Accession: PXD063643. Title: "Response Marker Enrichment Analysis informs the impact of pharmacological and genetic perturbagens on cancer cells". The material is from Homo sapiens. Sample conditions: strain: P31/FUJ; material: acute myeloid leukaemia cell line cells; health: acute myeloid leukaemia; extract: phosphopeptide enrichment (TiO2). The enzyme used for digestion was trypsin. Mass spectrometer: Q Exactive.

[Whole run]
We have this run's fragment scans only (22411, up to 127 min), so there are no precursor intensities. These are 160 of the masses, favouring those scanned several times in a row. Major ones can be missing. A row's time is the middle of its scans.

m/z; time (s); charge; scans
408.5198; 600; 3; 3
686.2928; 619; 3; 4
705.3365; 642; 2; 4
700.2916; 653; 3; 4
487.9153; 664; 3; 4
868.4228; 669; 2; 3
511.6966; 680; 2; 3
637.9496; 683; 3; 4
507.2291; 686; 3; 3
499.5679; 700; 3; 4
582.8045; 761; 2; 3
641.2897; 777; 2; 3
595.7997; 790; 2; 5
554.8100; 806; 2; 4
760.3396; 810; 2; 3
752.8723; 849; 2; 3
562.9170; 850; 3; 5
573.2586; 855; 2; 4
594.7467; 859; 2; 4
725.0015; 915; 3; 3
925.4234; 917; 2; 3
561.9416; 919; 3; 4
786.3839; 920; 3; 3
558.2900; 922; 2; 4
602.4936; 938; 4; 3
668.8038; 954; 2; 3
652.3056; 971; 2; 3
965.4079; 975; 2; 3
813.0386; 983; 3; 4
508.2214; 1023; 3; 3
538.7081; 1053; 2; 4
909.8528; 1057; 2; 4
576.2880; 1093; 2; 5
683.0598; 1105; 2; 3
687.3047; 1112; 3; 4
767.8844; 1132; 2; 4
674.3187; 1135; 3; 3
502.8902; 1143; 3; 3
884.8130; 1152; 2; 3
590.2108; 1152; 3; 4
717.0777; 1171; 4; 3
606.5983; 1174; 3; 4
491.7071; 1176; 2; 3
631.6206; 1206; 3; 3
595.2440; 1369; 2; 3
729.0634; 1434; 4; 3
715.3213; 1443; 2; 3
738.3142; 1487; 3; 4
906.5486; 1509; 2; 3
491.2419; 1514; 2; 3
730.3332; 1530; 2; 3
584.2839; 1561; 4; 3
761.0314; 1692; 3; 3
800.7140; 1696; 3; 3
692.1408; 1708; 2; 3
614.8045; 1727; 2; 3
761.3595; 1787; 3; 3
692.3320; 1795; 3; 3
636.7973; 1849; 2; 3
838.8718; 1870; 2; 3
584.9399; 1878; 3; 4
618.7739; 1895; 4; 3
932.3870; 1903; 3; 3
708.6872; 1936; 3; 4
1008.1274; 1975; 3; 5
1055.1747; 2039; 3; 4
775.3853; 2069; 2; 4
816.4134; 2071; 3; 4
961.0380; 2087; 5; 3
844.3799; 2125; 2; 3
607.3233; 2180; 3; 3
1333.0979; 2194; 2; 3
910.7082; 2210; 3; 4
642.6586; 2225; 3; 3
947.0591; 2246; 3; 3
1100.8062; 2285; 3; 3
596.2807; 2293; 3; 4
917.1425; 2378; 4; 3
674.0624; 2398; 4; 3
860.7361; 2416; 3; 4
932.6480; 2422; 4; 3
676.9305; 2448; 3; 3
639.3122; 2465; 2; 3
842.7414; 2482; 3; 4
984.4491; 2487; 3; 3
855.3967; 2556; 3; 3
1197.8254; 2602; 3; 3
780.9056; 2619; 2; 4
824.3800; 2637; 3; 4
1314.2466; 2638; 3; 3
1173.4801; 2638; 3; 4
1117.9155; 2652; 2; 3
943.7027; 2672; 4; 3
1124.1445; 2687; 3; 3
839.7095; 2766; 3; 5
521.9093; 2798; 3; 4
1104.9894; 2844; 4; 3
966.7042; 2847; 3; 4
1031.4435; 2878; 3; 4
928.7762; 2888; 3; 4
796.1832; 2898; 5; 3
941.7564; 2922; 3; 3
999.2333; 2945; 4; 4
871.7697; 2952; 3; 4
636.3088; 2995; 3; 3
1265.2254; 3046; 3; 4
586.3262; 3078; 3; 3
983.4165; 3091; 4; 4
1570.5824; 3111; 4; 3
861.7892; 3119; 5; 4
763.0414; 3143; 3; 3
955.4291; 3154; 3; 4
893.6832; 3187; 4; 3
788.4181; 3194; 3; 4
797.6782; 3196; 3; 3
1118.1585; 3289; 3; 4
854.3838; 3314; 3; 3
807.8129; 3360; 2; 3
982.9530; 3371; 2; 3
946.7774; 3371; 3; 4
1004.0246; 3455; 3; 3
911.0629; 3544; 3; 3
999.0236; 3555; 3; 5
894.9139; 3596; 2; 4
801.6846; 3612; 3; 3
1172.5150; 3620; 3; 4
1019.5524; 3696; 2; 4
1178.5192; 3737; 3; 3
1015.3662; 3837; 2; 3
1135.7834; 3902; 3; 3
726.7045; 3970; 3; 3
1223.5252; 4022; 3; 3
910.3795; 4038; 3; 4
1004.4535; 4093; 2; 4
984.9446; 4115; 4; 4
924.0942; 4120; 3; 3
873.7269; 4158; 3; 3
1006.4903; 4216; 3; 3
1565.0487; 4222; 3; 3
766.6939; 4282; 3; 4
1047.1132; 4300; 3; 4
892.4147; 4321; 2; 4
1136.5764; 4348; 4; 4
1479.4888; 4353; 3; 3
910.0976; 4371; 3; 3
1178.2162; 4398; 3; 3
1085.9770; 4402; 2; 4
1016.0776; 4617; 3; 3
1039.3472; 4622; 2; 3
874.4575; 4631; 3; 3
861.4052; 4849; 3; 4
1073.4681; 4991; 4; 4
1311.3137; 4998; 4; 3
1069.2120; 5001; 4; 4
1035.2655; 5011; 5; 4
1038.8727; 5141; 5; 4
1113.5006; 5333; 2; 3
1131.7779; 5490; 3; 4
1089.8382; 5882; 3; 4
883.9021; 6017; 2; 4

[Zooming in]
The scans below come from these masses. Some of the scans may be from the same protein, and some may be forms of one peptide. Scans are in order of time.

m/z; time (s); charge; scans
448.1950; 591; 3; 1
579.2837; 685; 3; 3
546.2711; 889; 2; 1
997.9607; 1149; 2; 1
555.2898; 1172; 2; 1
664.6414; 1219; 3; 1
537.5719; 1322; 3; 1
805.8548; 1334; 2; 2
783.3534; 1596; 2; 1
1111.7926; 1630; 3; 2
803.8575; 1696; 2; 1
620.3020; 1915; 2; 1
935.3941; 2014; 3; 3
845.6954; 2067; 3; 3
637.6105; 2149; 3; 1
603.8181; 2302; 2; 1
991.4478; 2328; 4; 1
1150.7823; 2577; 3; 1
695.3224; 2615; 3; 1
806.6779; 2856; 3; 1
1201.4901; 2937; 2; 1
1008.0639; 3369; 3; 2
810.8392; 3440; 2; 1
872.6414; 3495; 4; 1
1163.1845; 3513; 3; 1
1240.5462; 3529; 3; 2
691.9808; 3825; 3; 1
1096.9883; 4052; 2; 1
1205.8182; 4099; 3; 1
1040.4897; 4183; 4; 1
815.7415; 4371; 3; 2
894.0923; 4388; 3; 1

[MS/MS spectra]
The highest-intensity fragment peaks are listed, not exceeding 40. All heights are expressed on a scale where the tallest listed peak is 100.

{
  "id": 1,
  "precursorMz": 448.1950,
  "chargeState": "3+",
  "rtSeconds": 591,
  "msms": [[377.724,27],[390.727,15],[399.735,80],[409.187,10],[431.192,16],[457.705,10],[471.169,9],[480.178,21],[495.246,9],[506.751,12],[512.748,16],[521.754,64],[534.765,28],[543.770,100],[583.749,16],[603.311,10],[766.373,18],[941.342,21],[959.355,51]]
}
Possible peptides: not identified

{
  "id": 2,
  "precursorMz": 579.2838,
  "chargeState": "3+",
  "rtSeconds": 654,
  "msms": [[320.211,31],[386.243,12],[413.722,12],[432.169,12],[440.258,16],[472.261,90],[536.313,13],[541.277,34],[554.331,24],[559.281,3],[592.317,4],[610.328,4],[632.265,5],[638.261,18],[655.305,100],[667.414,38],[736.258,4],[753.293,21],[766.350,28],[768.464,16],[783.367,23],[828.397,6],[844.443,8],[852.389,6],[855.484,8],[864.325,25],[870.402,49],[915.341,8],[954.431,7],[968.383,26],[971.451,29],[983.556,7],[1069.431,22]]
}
Possible peptides:
1. KKEPAITSQNS[+79.9663]PEAR (0.99)
Ion assignments:
ion	m/z
y8-98	870.402
b6	667.414
y5-98	541.277
y9-98	971.451
y8	968.383
y7-17	864.325
b5	554.331
y7-98	783.367
y9	1069.431
y6	753.293
b7	768.464
b5-18	536.313
b3	386.243
y7-18^2	432.169
b8	855.484
b9	983.556
y6-17	736.258

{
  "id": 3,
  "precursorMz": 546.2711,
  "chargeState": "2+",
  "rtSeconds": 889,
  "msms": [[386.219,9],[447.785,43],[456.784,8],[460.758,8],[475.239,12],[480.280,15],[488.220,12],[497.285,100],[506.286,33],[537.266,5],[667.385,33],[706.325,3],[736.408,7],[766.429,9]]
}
Possible peptides:
1. TRS[+79.9663]PALPGGR (0.85)
Ion assignments:
ion	m/z
prec-98^2	497.285
y7	667.385
y4	386.219
y8-98	736.408
prec-18^2	537.266
b6	706.325

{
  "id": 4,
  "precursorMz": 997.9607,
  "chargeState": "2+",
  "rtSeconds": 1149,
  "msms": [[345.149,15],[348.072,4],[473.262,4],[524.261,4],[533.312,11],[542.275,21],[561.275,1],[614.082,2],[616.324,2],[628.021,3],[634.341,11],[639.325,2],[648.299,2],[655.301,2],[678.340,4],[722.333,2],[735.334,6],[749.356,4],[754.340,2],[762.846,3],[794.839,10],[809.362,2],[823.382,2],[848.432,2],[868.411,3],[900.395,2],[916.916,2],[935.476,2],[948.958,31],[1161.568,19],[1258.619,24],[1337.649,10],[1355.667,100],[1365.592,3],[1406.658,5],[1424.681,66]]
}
Possible peptides:
1. IAC[+57.0215]KS[+79.9663]PPPESVDTPTSTK (0.90)
Ion assignments:
ion	m/z
y13	1355.667
y14-98	1424.681
prec-98^2	948.958
y12	1258.619
b5-98	542.275
y11	1161.568
y6	634.341
y13-18	1337.649
b4	473.262
y7	749.356
y13^2	678.340
y9	935.476
y8	848.432
y6-18	616.324
b6-98	639.325

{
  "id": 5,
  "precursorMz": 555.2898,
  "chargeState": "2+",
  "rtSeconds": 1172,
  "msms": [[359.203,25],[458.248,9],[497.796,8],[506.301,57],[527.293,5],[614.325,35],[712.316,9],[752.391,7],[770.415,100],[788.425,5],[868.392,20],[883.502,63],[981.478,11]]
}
Possible peptides:
1. KLGVSVS[+79.9663]PSR (0.90)
2. KLGVS[+79.9663]VSPSR (0.05)
Too few site-determining ions to place the modification firmly.
Ion assignments (first sequence):
ion	m/z
y8-98	770.415
y9-98	883.502
prec-98^2	506.301
y6-98	614.325
y3	359.203
y8	868.392
y9	981.478
y6	712.316
y5-98	527.293

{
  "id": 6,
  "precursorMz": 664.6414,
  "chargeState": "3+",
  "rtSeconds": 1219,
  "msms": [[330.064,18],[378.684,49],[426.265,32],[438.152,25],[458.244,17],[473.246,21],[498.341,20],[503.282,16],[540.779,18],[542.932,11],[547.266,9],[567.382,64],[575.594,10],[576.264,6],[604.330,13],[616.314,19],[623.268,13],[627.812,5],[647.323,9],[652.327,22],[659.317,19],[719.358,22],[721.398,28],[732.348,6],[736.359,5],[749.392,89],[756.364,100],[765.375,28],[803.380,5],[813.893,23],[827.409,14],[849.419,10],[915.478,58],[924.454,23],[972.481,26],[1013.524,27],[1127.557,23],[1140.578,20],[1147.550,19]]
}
Possible peptides:
1. IAC[+57.0215]KS[+79.9663]PQPDPVDTPASTK (0.90)
Ion assignments:
ion	m/z
y9	915.478
y11	1127.557
y7	719.358
y9^2	458.244
y5	503.282
y6	604.330

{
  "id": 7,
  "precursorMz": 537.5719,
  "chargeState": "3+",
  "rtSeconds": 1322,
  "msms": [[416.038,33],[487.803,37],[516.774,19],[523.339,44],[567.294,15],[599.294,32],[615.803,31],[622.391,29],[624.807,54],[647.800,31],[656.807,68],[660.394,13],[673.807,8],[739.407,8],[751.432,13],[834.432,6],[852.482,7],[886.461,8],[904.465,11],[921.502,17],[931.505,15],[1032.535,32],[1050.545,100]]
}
Possible peptides:
1. TVDM[+15.9949]ES[+79.9663]TEVFTKK (0.95)
Ion assignments:
ion	m/z
y9-98	1050.545
y11-98^2	656.807
y10-98^2	599.294
y5	622.391
y8-98	921.502
y6	751.432
y7	852.482

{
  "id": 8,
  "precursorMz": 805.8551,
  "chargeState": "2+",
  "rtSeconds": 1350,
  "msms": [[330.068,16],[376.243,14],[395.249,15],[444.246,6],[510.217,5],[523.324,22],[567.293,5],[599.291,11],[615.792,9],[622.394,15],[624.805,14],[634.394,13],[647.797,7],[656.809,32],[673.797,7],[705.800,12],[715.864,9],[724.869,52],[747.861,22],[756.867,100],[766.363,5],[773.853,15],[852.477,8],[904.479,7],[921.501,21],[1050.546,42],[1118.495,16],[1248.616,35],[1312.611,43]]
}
Possible peptides:
1. TVDM[+15.9949]ES[+79.9663]TEVFTKK (0.95)
2. TVDM[+15.9949]EST[+79.9663]EVFTKK (0.05)
Too few site-determining ions to place the modification firmly.
Ion assignments (first sequence):
ion	m/z
prec-98^2	756.867
y11-98	1312.611
y9-98	1050.546
y11-98^2	656.809
y4	523.324
y8-98	921.501
prec-64^2	773.853
y5	622.394
y11^2	705.800
y10-98^2	599.291
y7	852.477
y11-64^2	673.797

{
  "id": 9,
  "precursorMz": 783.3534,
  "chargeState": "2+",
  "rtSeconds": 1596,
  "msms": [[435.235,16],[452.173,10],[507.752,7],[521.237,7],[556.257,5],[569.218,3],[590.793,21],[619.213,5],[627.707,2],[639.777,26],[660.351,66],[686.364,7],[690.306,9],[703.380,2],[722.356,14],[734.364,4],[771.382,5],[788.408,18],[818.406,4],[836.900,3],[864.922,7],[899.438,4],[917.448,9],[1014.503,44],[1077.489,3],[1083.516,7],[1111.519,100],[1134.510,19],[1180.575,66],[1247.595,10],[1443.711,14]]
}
Possible peptides:
1. TSVPS[+79.9663]PEQPQPYR (0.99)
Ion assignments:
ion	m/z
y10-98	1180.575
y5	660.351
y8	1014.503
y10^2	639.777
y10-98^2	590.793
y6	788.408
y3	435.235
y7	917.448
y8^2	507.752
y9-98	1083.516
PS[+79.9663]PEQ internal	619.213
y6-17	771.382
prec-98^2	734.364
y7-18	899.438

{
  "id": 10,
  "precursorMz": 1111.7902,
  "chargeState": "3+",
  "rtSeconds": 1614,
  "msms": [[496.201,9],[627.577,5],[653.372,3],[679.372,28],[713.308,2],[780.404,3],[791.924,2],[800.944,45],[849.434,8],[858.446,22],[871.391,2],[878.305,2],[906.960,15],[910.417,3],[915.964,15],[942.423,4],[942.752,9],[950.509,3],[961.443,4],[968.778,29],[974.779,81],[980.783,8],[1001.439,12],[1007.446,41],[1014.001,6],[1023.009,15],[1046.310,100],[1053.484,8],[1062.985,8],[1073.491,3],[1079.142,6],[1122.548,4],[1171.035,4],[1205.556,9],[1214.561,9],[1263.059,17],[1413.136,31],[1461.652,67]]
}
Possible peptides:
1. SQPPGEDS[+79.9663]DT[+79.9663]DVDDDSRPPGRPAEVHLER (0.65)
2. S[+79.9663]QPPGEDSDT[+79.9663]DVDDDSRPPGRPAEVHLER (0.15)
Too few site-determining ions to place the modification firmly.
Ion assignments (first sequence):
ion	m/z
y14^2	800.944
y12^2	679.372
y15^2	858.446
y22-98^2	1263.059
y16^2	915.964
y18^2	1023.009
y16-18^2	906.960
PPGED internal	496.201
y15-18^2	849.434
prec-98^3	1079.142
y18-18^2	1014.001
y20^2	1171.035
y8	950.509
y5	653.372
b8	878.305
y14-18^2	791.924

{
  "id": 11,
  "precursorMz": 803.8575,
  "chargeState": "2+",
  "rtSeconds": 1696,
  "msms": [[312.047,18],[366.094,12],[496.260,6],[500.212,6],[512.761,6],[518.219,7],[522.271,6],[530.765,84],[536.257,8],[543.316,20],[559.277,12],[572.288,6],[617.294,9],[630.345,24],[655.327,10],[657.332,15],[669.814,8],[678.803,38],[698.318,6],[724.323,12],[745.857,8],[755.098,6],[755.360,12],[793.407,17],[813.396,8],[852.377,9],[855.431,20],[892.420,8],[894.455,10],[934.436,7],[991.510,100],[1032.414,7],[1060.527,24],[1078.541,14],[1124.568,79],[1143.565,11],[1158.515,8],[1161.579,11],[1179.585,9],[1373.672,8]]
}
Possible peptides:
1. YSPTS[+79.9663]PTYSPTTPK (0.75)
2. YS[+79.9663]PTSPTYSPTTPK (0.20)
3. YSPT[+79.9663]SPTYSPTTPK (0.05)
Too few site-determining ions to place the modification firmly.
Ion assignments (first sequence):
ion	m/z
y9	991.510
y10-98^2	530.765
y12^2	678.803
y10-98	1060.527
y6	630.345
y5	543.316
y7	793.407
y11-98	1161.579
y8	894.455
y12-18^2	669.814
y10	1158.515
b5-98	518.219
y9^2	496.260

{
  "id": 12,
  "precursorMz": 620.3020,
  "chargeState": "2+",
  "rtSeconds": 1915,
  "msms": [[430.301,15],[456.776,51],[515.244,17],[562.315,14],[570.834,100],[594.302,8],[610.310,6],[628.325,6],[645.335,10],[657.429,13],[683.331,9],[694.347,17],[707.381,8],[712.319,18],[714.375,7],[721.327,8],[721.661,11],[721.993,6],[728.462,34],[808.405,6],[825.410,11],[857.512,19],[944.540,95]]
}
Possible peptides:
1. S[+79.9663]GASEANLIVAK (0.98)
Ion assignments:
ion	m/z
y9	944.540
y7	728.462
y8	857.512
b8-98	712.319
y4	430.301
y6	657.429
b9-98	825.410

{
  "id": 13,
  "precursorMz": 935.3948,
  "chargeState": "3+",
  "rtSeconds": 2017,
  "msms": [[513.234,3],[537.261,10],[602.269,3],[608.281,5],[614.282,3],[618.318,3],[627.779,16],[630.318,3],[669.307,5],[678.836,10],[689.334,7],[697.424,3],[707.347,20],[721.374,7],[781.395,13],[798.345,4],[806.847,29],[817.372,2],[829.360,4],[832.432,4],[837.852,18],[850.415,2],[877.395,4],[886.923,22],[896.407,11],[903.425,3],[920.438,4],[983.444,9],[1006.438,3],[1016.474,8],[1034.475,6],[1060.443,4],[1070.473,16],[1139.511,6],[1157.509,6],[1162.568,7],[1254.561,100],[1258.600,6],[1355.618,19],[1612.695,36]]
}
Possible peptides:
1. C[+57.0215]NT[+79.9663]AAPM[+15.9949]WLNGTHPSSDEGIVS[+79.9663]RK (0.55)
Ion assignments:
ion	m/z
y11	1254.561
y11^2	627.779
y9	1070.473
y8	983.444
y6-18	721.374
y10	1157.509
y20^2	1139.511
y7-18	850.415

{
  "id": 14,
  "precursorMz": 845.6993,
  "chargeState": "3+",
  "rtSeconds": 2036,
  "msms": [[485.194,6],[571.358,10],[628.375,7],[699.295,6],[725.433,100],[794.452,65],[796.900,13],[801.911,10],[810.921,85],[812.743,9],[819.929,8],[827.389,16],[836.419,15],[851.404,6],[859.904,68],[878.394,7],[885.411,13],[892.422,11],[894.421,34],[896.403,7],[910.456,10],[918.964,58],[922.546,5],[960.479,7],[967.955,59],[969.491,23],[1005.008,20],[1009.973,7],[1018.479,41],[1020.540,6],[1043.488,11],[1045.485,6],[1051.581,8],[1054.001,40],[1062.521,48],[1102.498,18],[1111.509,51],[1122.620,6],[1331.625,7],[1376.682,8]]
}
Possible peptides:
1. SQDATFS[+79.9663]PGSEQAEKS[+79.9663]PGPIVSR (0.99)
Ion assignments:
ion	m/z
y7	725.433
y16-98^2	810.921
y16^2	859.904
y8-98	794.452
y18-98^2	967.955
y21-98^2	1111.509
y19-98^2	1018.479
y20-98^2	1054.001
y17-98^2	894.421
y8	892.422
y5	571.358
y10-98	1051.581
y12-17	1331.625
y6	628.375
y16-17^2	851.404
y9	1020.540
b5-18	485.194
y11-98	1122.620
y9-98	922.546

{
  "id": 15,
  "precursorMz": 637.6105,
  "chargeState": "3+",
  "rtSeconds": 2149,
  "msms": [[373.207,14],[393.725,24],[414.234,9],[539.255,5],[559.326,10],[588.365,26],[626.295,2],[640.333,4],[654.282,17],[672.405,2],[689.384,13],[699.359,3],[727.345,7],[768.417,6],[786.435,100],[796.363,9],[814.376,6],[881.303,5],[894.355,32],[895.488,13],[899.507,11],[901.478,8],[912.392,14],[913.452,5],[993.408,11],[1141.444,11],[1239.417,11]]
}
Possible peptides:
1. RT[+79.9663]PSDDEEDNLFAPPK (0.55)
2. RTPS[+79.9663]DDEEDNLFAPPK (0.30)
Too few site-determining ions to place the modification firmly.
Ion assignments (first sequence):
ion	m/z
y7^2	393.725
b6-98	654.282
b10-98	1141.444
b10	1239.417
y5	559.326
y8	901.478
b5-98	539.255
b7	881.303
y6	672.405

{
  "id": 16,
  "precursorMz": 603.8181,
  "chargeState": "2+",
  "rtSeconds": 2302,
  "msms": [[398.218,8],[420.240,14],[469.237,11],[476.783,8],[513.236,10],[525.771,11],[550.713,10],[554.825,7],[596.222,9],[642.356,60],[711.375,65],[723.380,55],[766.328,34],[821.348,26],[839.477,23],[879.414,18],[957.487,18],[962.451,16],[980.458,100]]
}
Possible peptides:
1. LITLEEEMTK (0.90)
Ion assignments:
ion	m/z
y8	980.458
y6	766.328
y7	879.414
y8-18	962.451

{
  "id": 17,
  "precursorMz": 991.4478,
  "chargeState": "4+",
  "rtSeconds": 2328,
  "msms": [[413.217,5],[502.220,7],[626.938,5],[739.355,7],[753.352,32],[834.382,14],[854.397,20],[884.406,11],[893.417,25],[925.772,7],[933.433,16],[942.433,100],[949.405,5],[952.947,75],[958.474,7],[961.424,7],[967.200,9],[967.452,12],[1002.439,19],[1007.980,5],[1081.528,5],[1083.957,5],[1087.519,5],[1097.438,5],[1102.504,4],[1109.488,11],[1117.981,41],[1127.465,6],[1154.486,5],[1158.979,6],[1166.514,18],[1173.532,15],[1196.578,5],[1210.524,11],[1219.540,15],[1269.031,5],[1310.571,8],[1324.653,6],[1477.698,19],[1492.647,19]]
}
Possible peptides:
1. QVPVM[+15.9949]QGTGMQGASIQGGSQPGGFS[+79.9663]PGQNQVTPQDHEK with an M+2 precursor (0.60)
Ion assignments:
ion	m/z
y18-98^2	952.947
y6	753.352
y7	854.397
y13	1477.698
y22^2	1166.514
b11	1173.532
y20^2	1109.488
y13^2	739.355
y3	413.217
y9	1081.528

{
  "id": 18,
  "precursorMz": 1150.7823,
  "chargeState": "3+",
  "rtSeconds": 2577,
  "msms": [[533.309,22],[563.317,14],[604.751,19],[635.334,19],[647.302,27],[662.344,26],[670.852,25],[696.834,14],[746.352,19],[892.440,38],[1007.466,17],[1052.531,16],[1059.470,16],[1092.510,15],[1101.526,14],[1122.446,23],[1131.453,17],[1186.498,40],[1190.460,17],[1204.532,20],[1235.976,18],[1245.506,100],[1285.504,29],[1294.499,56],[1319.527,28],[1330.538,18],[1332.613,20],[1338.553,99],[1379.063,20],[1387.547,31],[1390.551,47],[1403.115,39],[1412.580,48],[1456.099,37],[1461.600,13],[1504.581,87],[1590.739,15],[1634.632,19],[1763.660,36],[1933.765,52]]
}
Possible peptides:
1. STGVSFWTQDS[+79.9663]DENEQEQQS[+79.9663]DTEEGSNKK (0.55)
2. STGVSFWT[+79.9663]QDSDENEQEQQS[+79.9663]DTEEGSNKK (0.30)
Too few site-determining ions to place the modification firmly.
Ion assignments (first sequence):
ion	m/z
y25-98^2	1504.581
y22-98^2	1294.499
y12-18	1412.580
y8	892.440
b15	1763.660
y23-98^2	1387.547
y11-17	1285.504
y6	662.344
y19-98^2	1122.446
y5	533.309
y12-98	1332.613
y11-98	1204.532
b14	1634.632
y9	1007.466

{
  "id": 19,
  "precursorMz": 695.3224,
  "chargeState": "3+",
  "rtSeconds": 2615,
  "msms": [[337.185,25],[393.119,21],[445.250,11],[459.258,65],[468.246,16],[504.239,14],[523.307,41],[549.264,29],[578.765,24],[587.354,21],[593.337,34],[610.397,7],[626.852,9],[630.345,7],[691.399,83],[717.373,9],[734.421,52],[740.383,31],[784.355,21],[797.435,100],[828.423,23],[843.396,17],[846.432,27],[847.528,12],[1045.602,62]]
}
Possible peptides:
1. S[+79.9663]PQPDPVGT[+79.9663]PTIFKPQSK (0.90)
Ion assignments:
ion	m/z
y15-98^2	797.435
y13-98^2	691.399
y4	459.258
y9	1045.602
y6	734.421
y9^2	523.307
y11-98^2	593.337
y13^2	740.383
y15^2	846.432
y5	587.354
b3	393.119

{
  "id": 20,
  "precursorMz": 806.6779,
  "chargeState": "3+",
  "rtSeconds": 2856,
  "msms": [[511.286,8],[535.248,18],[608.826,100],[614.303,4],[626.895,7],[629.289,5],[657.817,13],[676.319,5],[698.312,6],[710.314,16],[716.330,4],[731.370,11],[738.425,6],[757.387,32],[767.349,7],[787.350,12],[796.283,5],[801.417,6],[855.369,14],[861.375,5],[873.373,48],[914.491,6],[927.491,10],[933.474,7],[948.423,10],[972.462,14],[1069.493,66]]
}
Possible peptides:
1. YSPTSPTYS[+79.9663]PTSPVYTPTS[+79.9663]PK (0.20)
2. YSPTS[+79.9663]PTYSPTSPVYTPTS[+79.9663]PK (0.15)
3. YS[+79.9663]PTSPTYSPTSPVYTPTS[+79.9663]PK (0.15)
Too few site-determining ions to place the modification firmly.
Ion assignments (first sequence):
ion	m/z
y9	1069.493
y7	873.373
y9^2	535.248
y6	710.314
y7-18	855.369
y5-98	511.286
y11^2	629.289
b7-18	716.330

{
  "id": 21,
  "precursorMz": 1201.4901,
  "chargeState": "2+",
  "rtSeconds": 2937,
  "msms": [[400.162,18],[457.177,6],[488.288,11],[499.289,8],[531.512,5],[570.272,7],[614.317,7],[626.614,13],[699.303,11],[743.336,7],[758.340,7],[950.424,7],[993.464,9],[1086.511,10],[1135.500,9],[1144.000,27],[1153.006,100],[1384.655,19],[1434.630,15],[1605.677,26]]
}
Possible peptides:
1. DHFGLEGDEESTMLEDSVS[+79.9663]PK (0.60)
2. DHFGLEGDEESTMLEDS[+79.9663]VSPK (0.25)
Too few site-determining ions to place the modification firmly.
Ion assignments (first sequence):
ion	m/z
y15-98	1605.677
b3	400.162
b6	699.303
y5-98	499.289
b5	570.272
y6-98	614.317
b4	457.177

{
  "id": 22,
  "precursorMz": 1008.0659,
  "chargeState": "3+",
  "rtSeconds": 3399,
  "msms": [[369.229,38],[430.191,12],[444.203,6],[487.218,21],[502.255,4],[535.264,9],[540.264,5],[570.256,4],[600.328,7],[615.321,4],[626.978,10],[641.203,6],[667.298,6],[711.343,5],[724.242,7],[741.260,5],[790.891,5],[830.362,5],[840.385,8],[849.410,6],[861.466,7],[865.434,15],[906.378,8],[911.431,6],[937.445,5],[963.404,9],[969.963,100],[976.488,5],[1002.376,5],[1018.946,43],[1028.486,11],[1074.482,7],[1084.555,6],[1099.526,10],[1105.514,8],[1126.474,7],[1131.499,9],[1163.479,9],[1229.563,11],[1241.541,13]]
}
Possible peptides:
1. ES[+79.9663]EDSETQPFDTHLEAYGPC[+57.0215]LS[+79.9663]PPR (0.80)
2. ESEDS[+79.9663]ETQPFDTHLEAYGPC[+57.0215]LS[+79.9663]PPR (0.10)
Too few site-determining ions to place the modification firmly.
Ion assignments (first sequence):
ion	m/z
y17-98^2	969.963
y17^2	1018.946
y3	369.229
y8-98	865.434
y21^2	1241.541
y9-98	1028.486
y10-98	1099.526
y8	963.404
y7	906.378
y18-17^2	1074.482
y9	1126.474
prec-17^3	1002.376
PFDTHL internal	711.343
y14-18^2	830.362

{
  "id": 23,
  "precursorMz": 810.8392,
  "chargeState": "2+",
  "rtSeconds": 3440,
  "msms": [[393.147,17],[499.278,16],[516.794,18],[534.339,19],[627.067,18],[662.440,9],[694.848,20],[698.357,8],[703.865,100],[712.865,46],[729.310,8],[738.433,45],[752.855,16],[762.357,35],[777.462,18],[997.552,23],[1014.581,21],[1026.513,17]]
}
Possible peptides:
1. [-17.0265]-QPS[+79.9663]DS[+79.9663]SVDKFVLR (0.45)
2. [-17.0265]-QPS[+79.9663]DSS[+79.9663]VDKFVLR (0.40)
Too few site-determining ions to place the modification firmly.
Ion assignments (first sequence):
ion	m/z
y4	534.339
y6	777.462
y9-98^2	516.794
b4-98	393.147
y5	662.440

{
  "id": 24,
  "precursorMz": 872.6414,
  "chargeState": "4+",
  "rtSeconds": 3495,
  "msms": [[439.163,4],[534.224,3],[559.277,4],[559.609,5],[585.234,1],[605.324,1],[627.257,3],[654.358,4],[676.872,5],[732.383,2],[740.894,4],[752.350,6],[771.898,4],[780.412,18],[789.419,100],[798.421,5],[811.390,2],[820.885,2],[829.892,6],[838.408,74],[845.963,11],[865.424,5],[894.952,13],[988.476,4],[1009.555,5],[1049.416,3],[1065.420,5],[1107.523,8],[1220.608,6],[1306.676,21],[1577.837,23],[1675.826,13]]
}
Possible peptides:
1. VEM[+15.9949]GTSSQNDVDM[+15.9949]SWIPQETLNQINKAS[+79.9663]PR (0.90)
Ion assignments:
ion	m/z
y14-98^2	789.419
y14^2	838.408
y14-98	1577.837
y14	1675.826
y15^2	894.952
y15-98^2	845.963
y9	1107.523
y14-17^2	829.892
y6	752.350
y10	1220.608
y9-98	1009.555
b10	1065.420
y7	865.424
y14^3 M+1	559.609
y12-98^2	676.872
y14^3	559.277
y13-98^2	740.894
y6-98	654.358
y3	439.163
b5	534.224

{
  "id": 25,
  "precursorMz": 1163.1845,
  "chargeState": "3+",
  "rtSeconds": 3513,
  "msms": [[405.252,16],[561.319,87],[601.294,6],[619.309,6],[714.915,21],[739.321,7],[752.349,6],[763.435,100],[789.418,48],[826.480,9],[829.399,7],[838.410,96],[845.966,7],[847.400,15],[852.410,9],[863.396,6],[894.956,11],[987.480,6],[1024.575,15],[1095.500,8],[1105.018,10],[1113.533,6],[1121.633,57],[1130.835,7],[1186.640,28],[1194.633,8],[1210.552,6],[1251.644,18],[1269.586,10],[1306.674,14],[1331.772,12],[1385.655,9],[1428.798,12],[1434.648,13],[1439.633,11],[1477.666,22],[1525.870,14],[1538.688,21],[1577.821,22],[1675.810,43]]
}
Same neutral mass as scan 24, in a different charge state and at about the same time. Shared peaks include scan 24's y6, y14, y14^2 and y15^2.
Possible peptides:
1. VEM[+15.9949]GTSSQNDVDM[+15.9949]SWIPQETLNQINKAS[+79.9663]PR (0.60)
Ion assignments:
ion	m/z
y14^2	838.410
y14-98^2	789.418
y14	1675.810
y25^2	1477.666
y14-98	1577.821
y15^2	894.956
y18^2	1105.018
y21^2	1269.586
y14-18^2	829.399
y15-98^2	845.966
y6	752.349

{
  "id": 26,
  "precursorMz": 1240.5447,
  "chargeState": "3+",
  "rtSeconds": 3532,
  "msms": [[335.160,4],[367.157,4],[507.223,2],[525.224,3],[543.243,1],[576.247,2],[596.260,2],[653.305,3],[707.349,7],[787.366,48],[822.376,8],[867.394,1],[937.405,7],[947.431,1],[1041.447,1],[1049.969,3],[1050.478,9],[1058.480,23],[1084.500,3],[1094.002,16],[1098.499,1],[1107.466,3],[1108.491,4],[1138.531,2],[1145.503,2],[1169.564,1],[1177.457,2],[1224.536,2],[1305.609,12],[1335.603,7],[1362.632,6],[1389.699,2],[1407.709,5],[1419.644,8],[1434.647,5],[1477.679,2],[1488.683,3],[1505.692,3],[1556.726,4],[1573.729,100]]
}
Possible peptides: unknown

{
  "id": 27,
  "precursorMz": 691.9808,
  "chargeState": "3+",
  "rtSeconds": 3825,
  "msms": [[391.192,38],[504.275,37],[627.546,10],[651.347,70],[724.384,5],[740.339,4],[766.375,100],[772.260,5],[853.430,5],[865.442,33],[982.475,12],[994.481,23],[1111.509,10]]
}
Possible peptides:
1. LLLAEDS[+79.9663]EEEVDFLSER (0.99)
Ion assignments:
ion	m/z
y6	766.375
y5	651.347
y3	391.192
y4	504.275
y7	865.442
y8	994.481
b9-98	982.475
b10-98	1111.509
b8-98	853.430
b7-98	724.384

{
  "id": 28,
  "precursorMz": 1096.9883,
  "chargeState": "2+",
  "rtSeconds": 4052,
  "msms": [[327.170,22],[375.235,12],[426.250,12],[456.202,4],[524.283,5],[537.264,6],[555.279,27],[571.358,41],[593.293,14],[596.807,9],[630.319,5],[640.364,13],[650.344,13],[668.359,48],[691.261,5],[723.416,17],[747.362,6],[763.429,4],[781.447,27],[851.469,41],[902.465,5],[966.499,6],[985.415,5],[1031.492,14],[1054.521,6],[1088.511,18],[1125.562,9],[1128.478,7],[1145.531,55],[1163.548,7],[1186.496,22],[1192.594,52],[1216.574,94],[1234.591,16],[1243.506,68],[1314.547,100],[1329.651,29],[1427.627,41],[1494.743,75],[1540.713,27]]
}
Possible peptides:
1. S[+79.9663]GSIVELIAGGGSSC[+57.0215]S[+79.9663]PVLSR (0.55)
2. SGS[+79.9663]IVELIAGGGSSC[+57.0215]S[+79.9663]PVLSR (0.40)
Too few site-determining ions to place the modification firmly.
Ion assignments (first sequence):
ion	m/z
y13	1314.547
y13-98	1216.574
y12	1243.506
y12-98	1145.531
b7-98	668.359
y5	571.358
y14	1427.627
y14-98	1329.651
b6-98	555.279
b8-98	781.447
y15	1540.713
y11	1186.496
b4-98	327.170
y11-98	1088.511
y10-98	1031.492
y3	375.235
y8	985.415

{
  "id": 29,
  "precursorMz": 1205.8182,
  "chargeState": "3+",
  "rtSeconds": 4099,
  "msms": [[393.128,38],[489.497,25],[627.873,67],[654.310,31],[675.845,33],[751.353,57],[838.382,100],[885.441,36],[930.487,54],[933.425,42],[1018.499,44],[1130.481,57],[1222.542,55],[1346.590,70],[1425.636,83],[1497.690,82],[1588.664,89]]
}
Possible peptides:
1. EKPSFIDLET[+79.9663]FNAGSDVGS[+79.9663]DSEYESPFM[+15.9949]GGAR (0.10)
2. EKPSFIDLETFNAGSDVGS[+79.9663]DS[+79.9663]EYESPFM[+15.9949]GGAR (0.10)
3. EKPSFIDLETFNAGS[+79.9663]DVGS[+79.9663]DSEYESPFM[+15.9949]GGAR (0.10)
4. EKPSFIDLET[+79.9663]FNAGSDVGSDS[+79.9663]EYESPFM[+15.9949]GGAR (0.10)
Too few site-determining ions to place the modification firmly.
Ion assignments (first sequence):
ion	m/z
y8	838.382
y12	1346.590
y7	751.353
y10	1130.481
b10-18	1222.542
b8	930.487
y6	654.310

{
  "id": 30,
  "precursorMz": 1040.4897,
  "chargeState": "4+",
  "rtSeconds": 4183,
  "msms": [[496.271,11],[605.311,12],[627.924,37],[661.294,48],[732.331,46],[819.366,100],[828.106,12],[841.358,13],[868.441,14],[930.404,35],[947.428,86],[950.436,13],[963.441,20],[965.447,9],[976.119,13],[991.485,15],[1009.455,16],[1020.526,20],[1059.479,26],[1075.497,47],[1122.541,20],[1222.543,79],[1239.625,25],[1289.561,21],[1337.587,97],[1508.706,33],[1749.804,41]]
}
Possible peptides:
1. GPLPSPTAGLEESSGQGPSS[+79.9663]PVALLGQVQDFQQSAEC[+57.0215]QPK (0.65)
2. GPLPSPTAGLEESSGQGPS[+79.9663]SPVALLGQVQDFQQSAEC[+57.0215]QPK (0.15)
Too few site-determining ions to place the modification firmly.
Ion assignments (first sequence):
ion	m/z
y7	819.366
y11	1337.587
y8	947.428
y10	1222.543
y5	661.294
y9	1075.497
y6	732.331
b19	1749.804
y8-17	930.404
b16	1508.706
b11	1020.526

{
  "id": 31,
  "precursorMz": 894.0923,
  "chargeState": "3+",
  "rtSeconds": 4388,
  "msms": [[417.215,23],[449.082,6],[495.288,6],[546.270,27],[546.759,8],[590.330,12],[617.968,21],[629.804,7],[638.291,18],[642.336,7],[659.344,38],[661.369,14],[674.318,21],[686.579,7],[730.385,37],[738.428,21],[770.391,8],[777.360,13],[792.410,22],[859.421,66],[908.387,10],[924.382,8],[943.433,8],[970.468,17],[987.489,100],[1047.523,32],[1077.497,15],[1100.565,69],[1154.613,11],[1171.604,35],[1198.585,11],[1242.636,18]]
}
Possible peptides:
1. PSS[+79.9663]LLGAAM[+15.9949]PASTSAAALQEALENAGR (0.45)
2. PS[+79.9663]SLLGAAM[+15.9949]PASTSAAALQEALENAGR (0.40)
Too few site-determining ions to place the modification firmly.
Ion assignments (first sequence):
ion	m/z
y9	987.489
y10	1100.565
y8	859.421
y6	659.344
y7	730.385
y11	1171.604
y5	546.270
y4	417.215
y12	1242.636
y9-17	970.468
b8	777.360
b9	924.382

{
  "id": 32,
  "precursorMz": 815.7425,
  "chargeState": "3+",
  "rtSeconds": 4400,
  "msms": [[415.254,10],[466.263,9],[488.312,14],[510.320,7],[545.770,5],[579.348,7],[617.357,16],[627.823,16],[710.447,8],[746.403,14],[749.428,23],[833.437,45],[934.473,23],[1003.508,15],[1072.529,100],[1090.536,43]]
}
Possible peptides:
1. SILTSLLLNSSQSS[+79.9663]TSEETVLR (0.75)
2. SILTSLLLNSSQS[+79.9663]STSEETVLR (0.10)
Too few site-determining ions to place the modification firmly.
Ion assignments (first sequence):
ion	m/z
y7	833.437
y10-98	1090.536
y8	934.473
y5	617.357
y9-98	1003.508
y6	746.403
y4	488.312
b4	415.254
b7-18	710.447
y10-98^2	545.770

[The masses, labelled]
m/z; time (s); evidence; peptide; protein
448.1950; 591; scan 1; unlabelled; -
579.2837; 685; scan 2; KKEPAITSQNS[+79.9663]PEAR; TCEA1
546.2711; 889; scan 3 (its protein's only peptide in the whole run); TRS[+79.9663]PALPGGR; MEFV (rests on one peptide)
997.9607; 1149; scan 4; IAC[+57.0215]KS[+79.9663]PPPESVDTPTSTK; MKI67
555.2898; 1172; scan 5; KLGVSVS[+79.9663]PSR (site uncertain); ZC3H18
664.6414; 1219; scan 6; IAC[+57.0215]KS[+79.9663]PQPDPVDTPASTK; MKI67
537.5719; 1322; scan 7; TVDM[+15.9949]ES[+79.9663]TEVFTKK; CSN1S2 of Bos taurus, a contaminant
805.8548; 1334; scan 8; TVDM[+15.9949]ES[+79.9663]TEVFTKK (site uncertain); CSN1S2 of Bos taurus, a contaminant
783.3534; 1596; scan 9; TSVPS[+79.9663]PEQPQPYR; DENND1A
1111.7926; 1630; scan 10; SQPPGEDS[+79.9663]DT[+79.9663]DVDDDSRPPGRPAEVHLER (site uncertain); MDC1
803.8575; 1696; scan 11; YSPTS[+79.9663]PTYSPTTPK (site uncertain); POLR2A
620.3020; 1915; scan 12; S[+79.9663]GASEANLIVAK; MKI67
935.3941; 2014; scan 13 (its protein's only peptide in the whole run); C[+57.0215]NT[+79.9663]AAPM[+15.9949]WLNGTHPSSDEGIVS[+79.9663]RK (uncertain); UMOD, if the peptide is right (rests on one peptide)
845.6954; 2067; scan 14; SQDATFS[+79.9663]PGSEQAEKS[+79.9663]PGPIVSR; ZC3HC1
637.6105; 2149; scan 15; RT[+79.9663]PSDDEEDNLFAPPK (site uncertain); WASHC2A (or a close relative)
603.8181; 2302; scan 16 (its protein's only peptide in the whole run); LITLEEEMTK; P4HB (rests on one peptide)
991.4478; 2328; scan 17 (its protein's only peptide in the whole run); QVPVM[+15.9949]QGTGMQGASIQGGSQPGGFS[+79.9663]PGQNQVTPQDHEK with an M+2 precursor (uncertain); CSTF2, if the peptide is right (rests on one peptide)
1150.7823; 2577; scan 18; STGVSFWTQDS[+79.9663]DENEQEQQS[+79.9663]DTEEGSNKK (site uncertain); PPP1R12A
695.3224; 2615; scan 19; S[+79.9663]PQPDPVGT[+79.9663]PTIFKPQSK; MKI67
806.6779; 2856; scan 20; YSPTSPTYS[+79.9663]PTSPVYTPTS[+79.9663]PK (only a guess); POLR2A, if the peptide is right
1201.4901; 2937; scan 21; DHFGLEGDEESTMLEDSVS[+79.9663]PK (site uncertain); TLN1
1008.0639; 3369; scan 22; ES[+79.9663]EDSETQPFDTHLEAYGPC[+57.0215]LS[+79.9663]PPR (site uncertain); MDC1
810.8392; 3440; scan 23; [-17.0265]-QPS[+79.9663]DS[+79.9663]SVDKFVLR (site uncertain); HTT
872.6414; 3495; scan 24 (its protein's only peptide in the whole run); VEM[+15.9949]GTSSQNDVDM[+15.9949]SWIPQETLNQINKAS[+79.9663]PR; SSR1 (rests on one peptide)
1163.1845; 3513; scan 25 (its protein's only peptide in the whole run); VEM[+15.9949]GTSSQNDVDM[+15.9949]SWIPQETLNQINKAS[+79.9663]PR (uncertain); SSR1, if the peptide is right (rests on one peptide)
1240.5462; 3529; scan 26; unlabelled; -
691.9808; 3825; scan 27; LLLAEDS[+79.9663]EEEVDFLSER; MDC1
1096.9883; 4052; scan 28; S[+79.9663]GSIVELIAGGGSSC[+57.0215]S[+79.9663]PVLSR (site uncertain); HTT
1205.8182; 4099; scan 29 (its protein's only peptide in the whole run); EKPSFIDLET[+79.9663]FNAGSDVGS[+79.9663]DSEYESPFM[+15.9949]GGAR (only a guess); SLC39A3, if the peptide is right (rests on one peptide)
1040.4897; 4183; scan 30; GPLPSPTAGLEESSGQGPSS[+79.9663]PVALLGQVQDFQQSAEC[+57.0215]QPK (uncertain); PLEKHG3, if the peptide is right
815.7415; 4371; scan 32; SILTSLLLNSSQSS[+79.9663]TSEETVLR (site uncertain); TRIM24
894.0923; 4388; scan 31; PSS[+79.9663]LLGAAM[+15.9949]PASTSAAALQEALENAGR (site uncertain); NUP155

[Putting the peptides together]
- Scans 4, 6, 12 and 19: 4 peptides of Proliferation marker protein Ki-67 (MKI67, P46013). These scans cover residues 648-659, 1127-1144, 2223-2240 and 2340-2357 of its 3256 residues.
- Scans 10, 22 and 27: 3 peptides of Mediator of DNA damage checkpoint protein 1 (MDC1, Q14676). These scans cover residues 162-178, 292-320 and 759-783 of its 2089 residues.
- Scans 23 and 28: 2 peptides of Huntingtin (HTT, P42858). These scans cover residues 417-437 and 638-650 of its 3142 residues.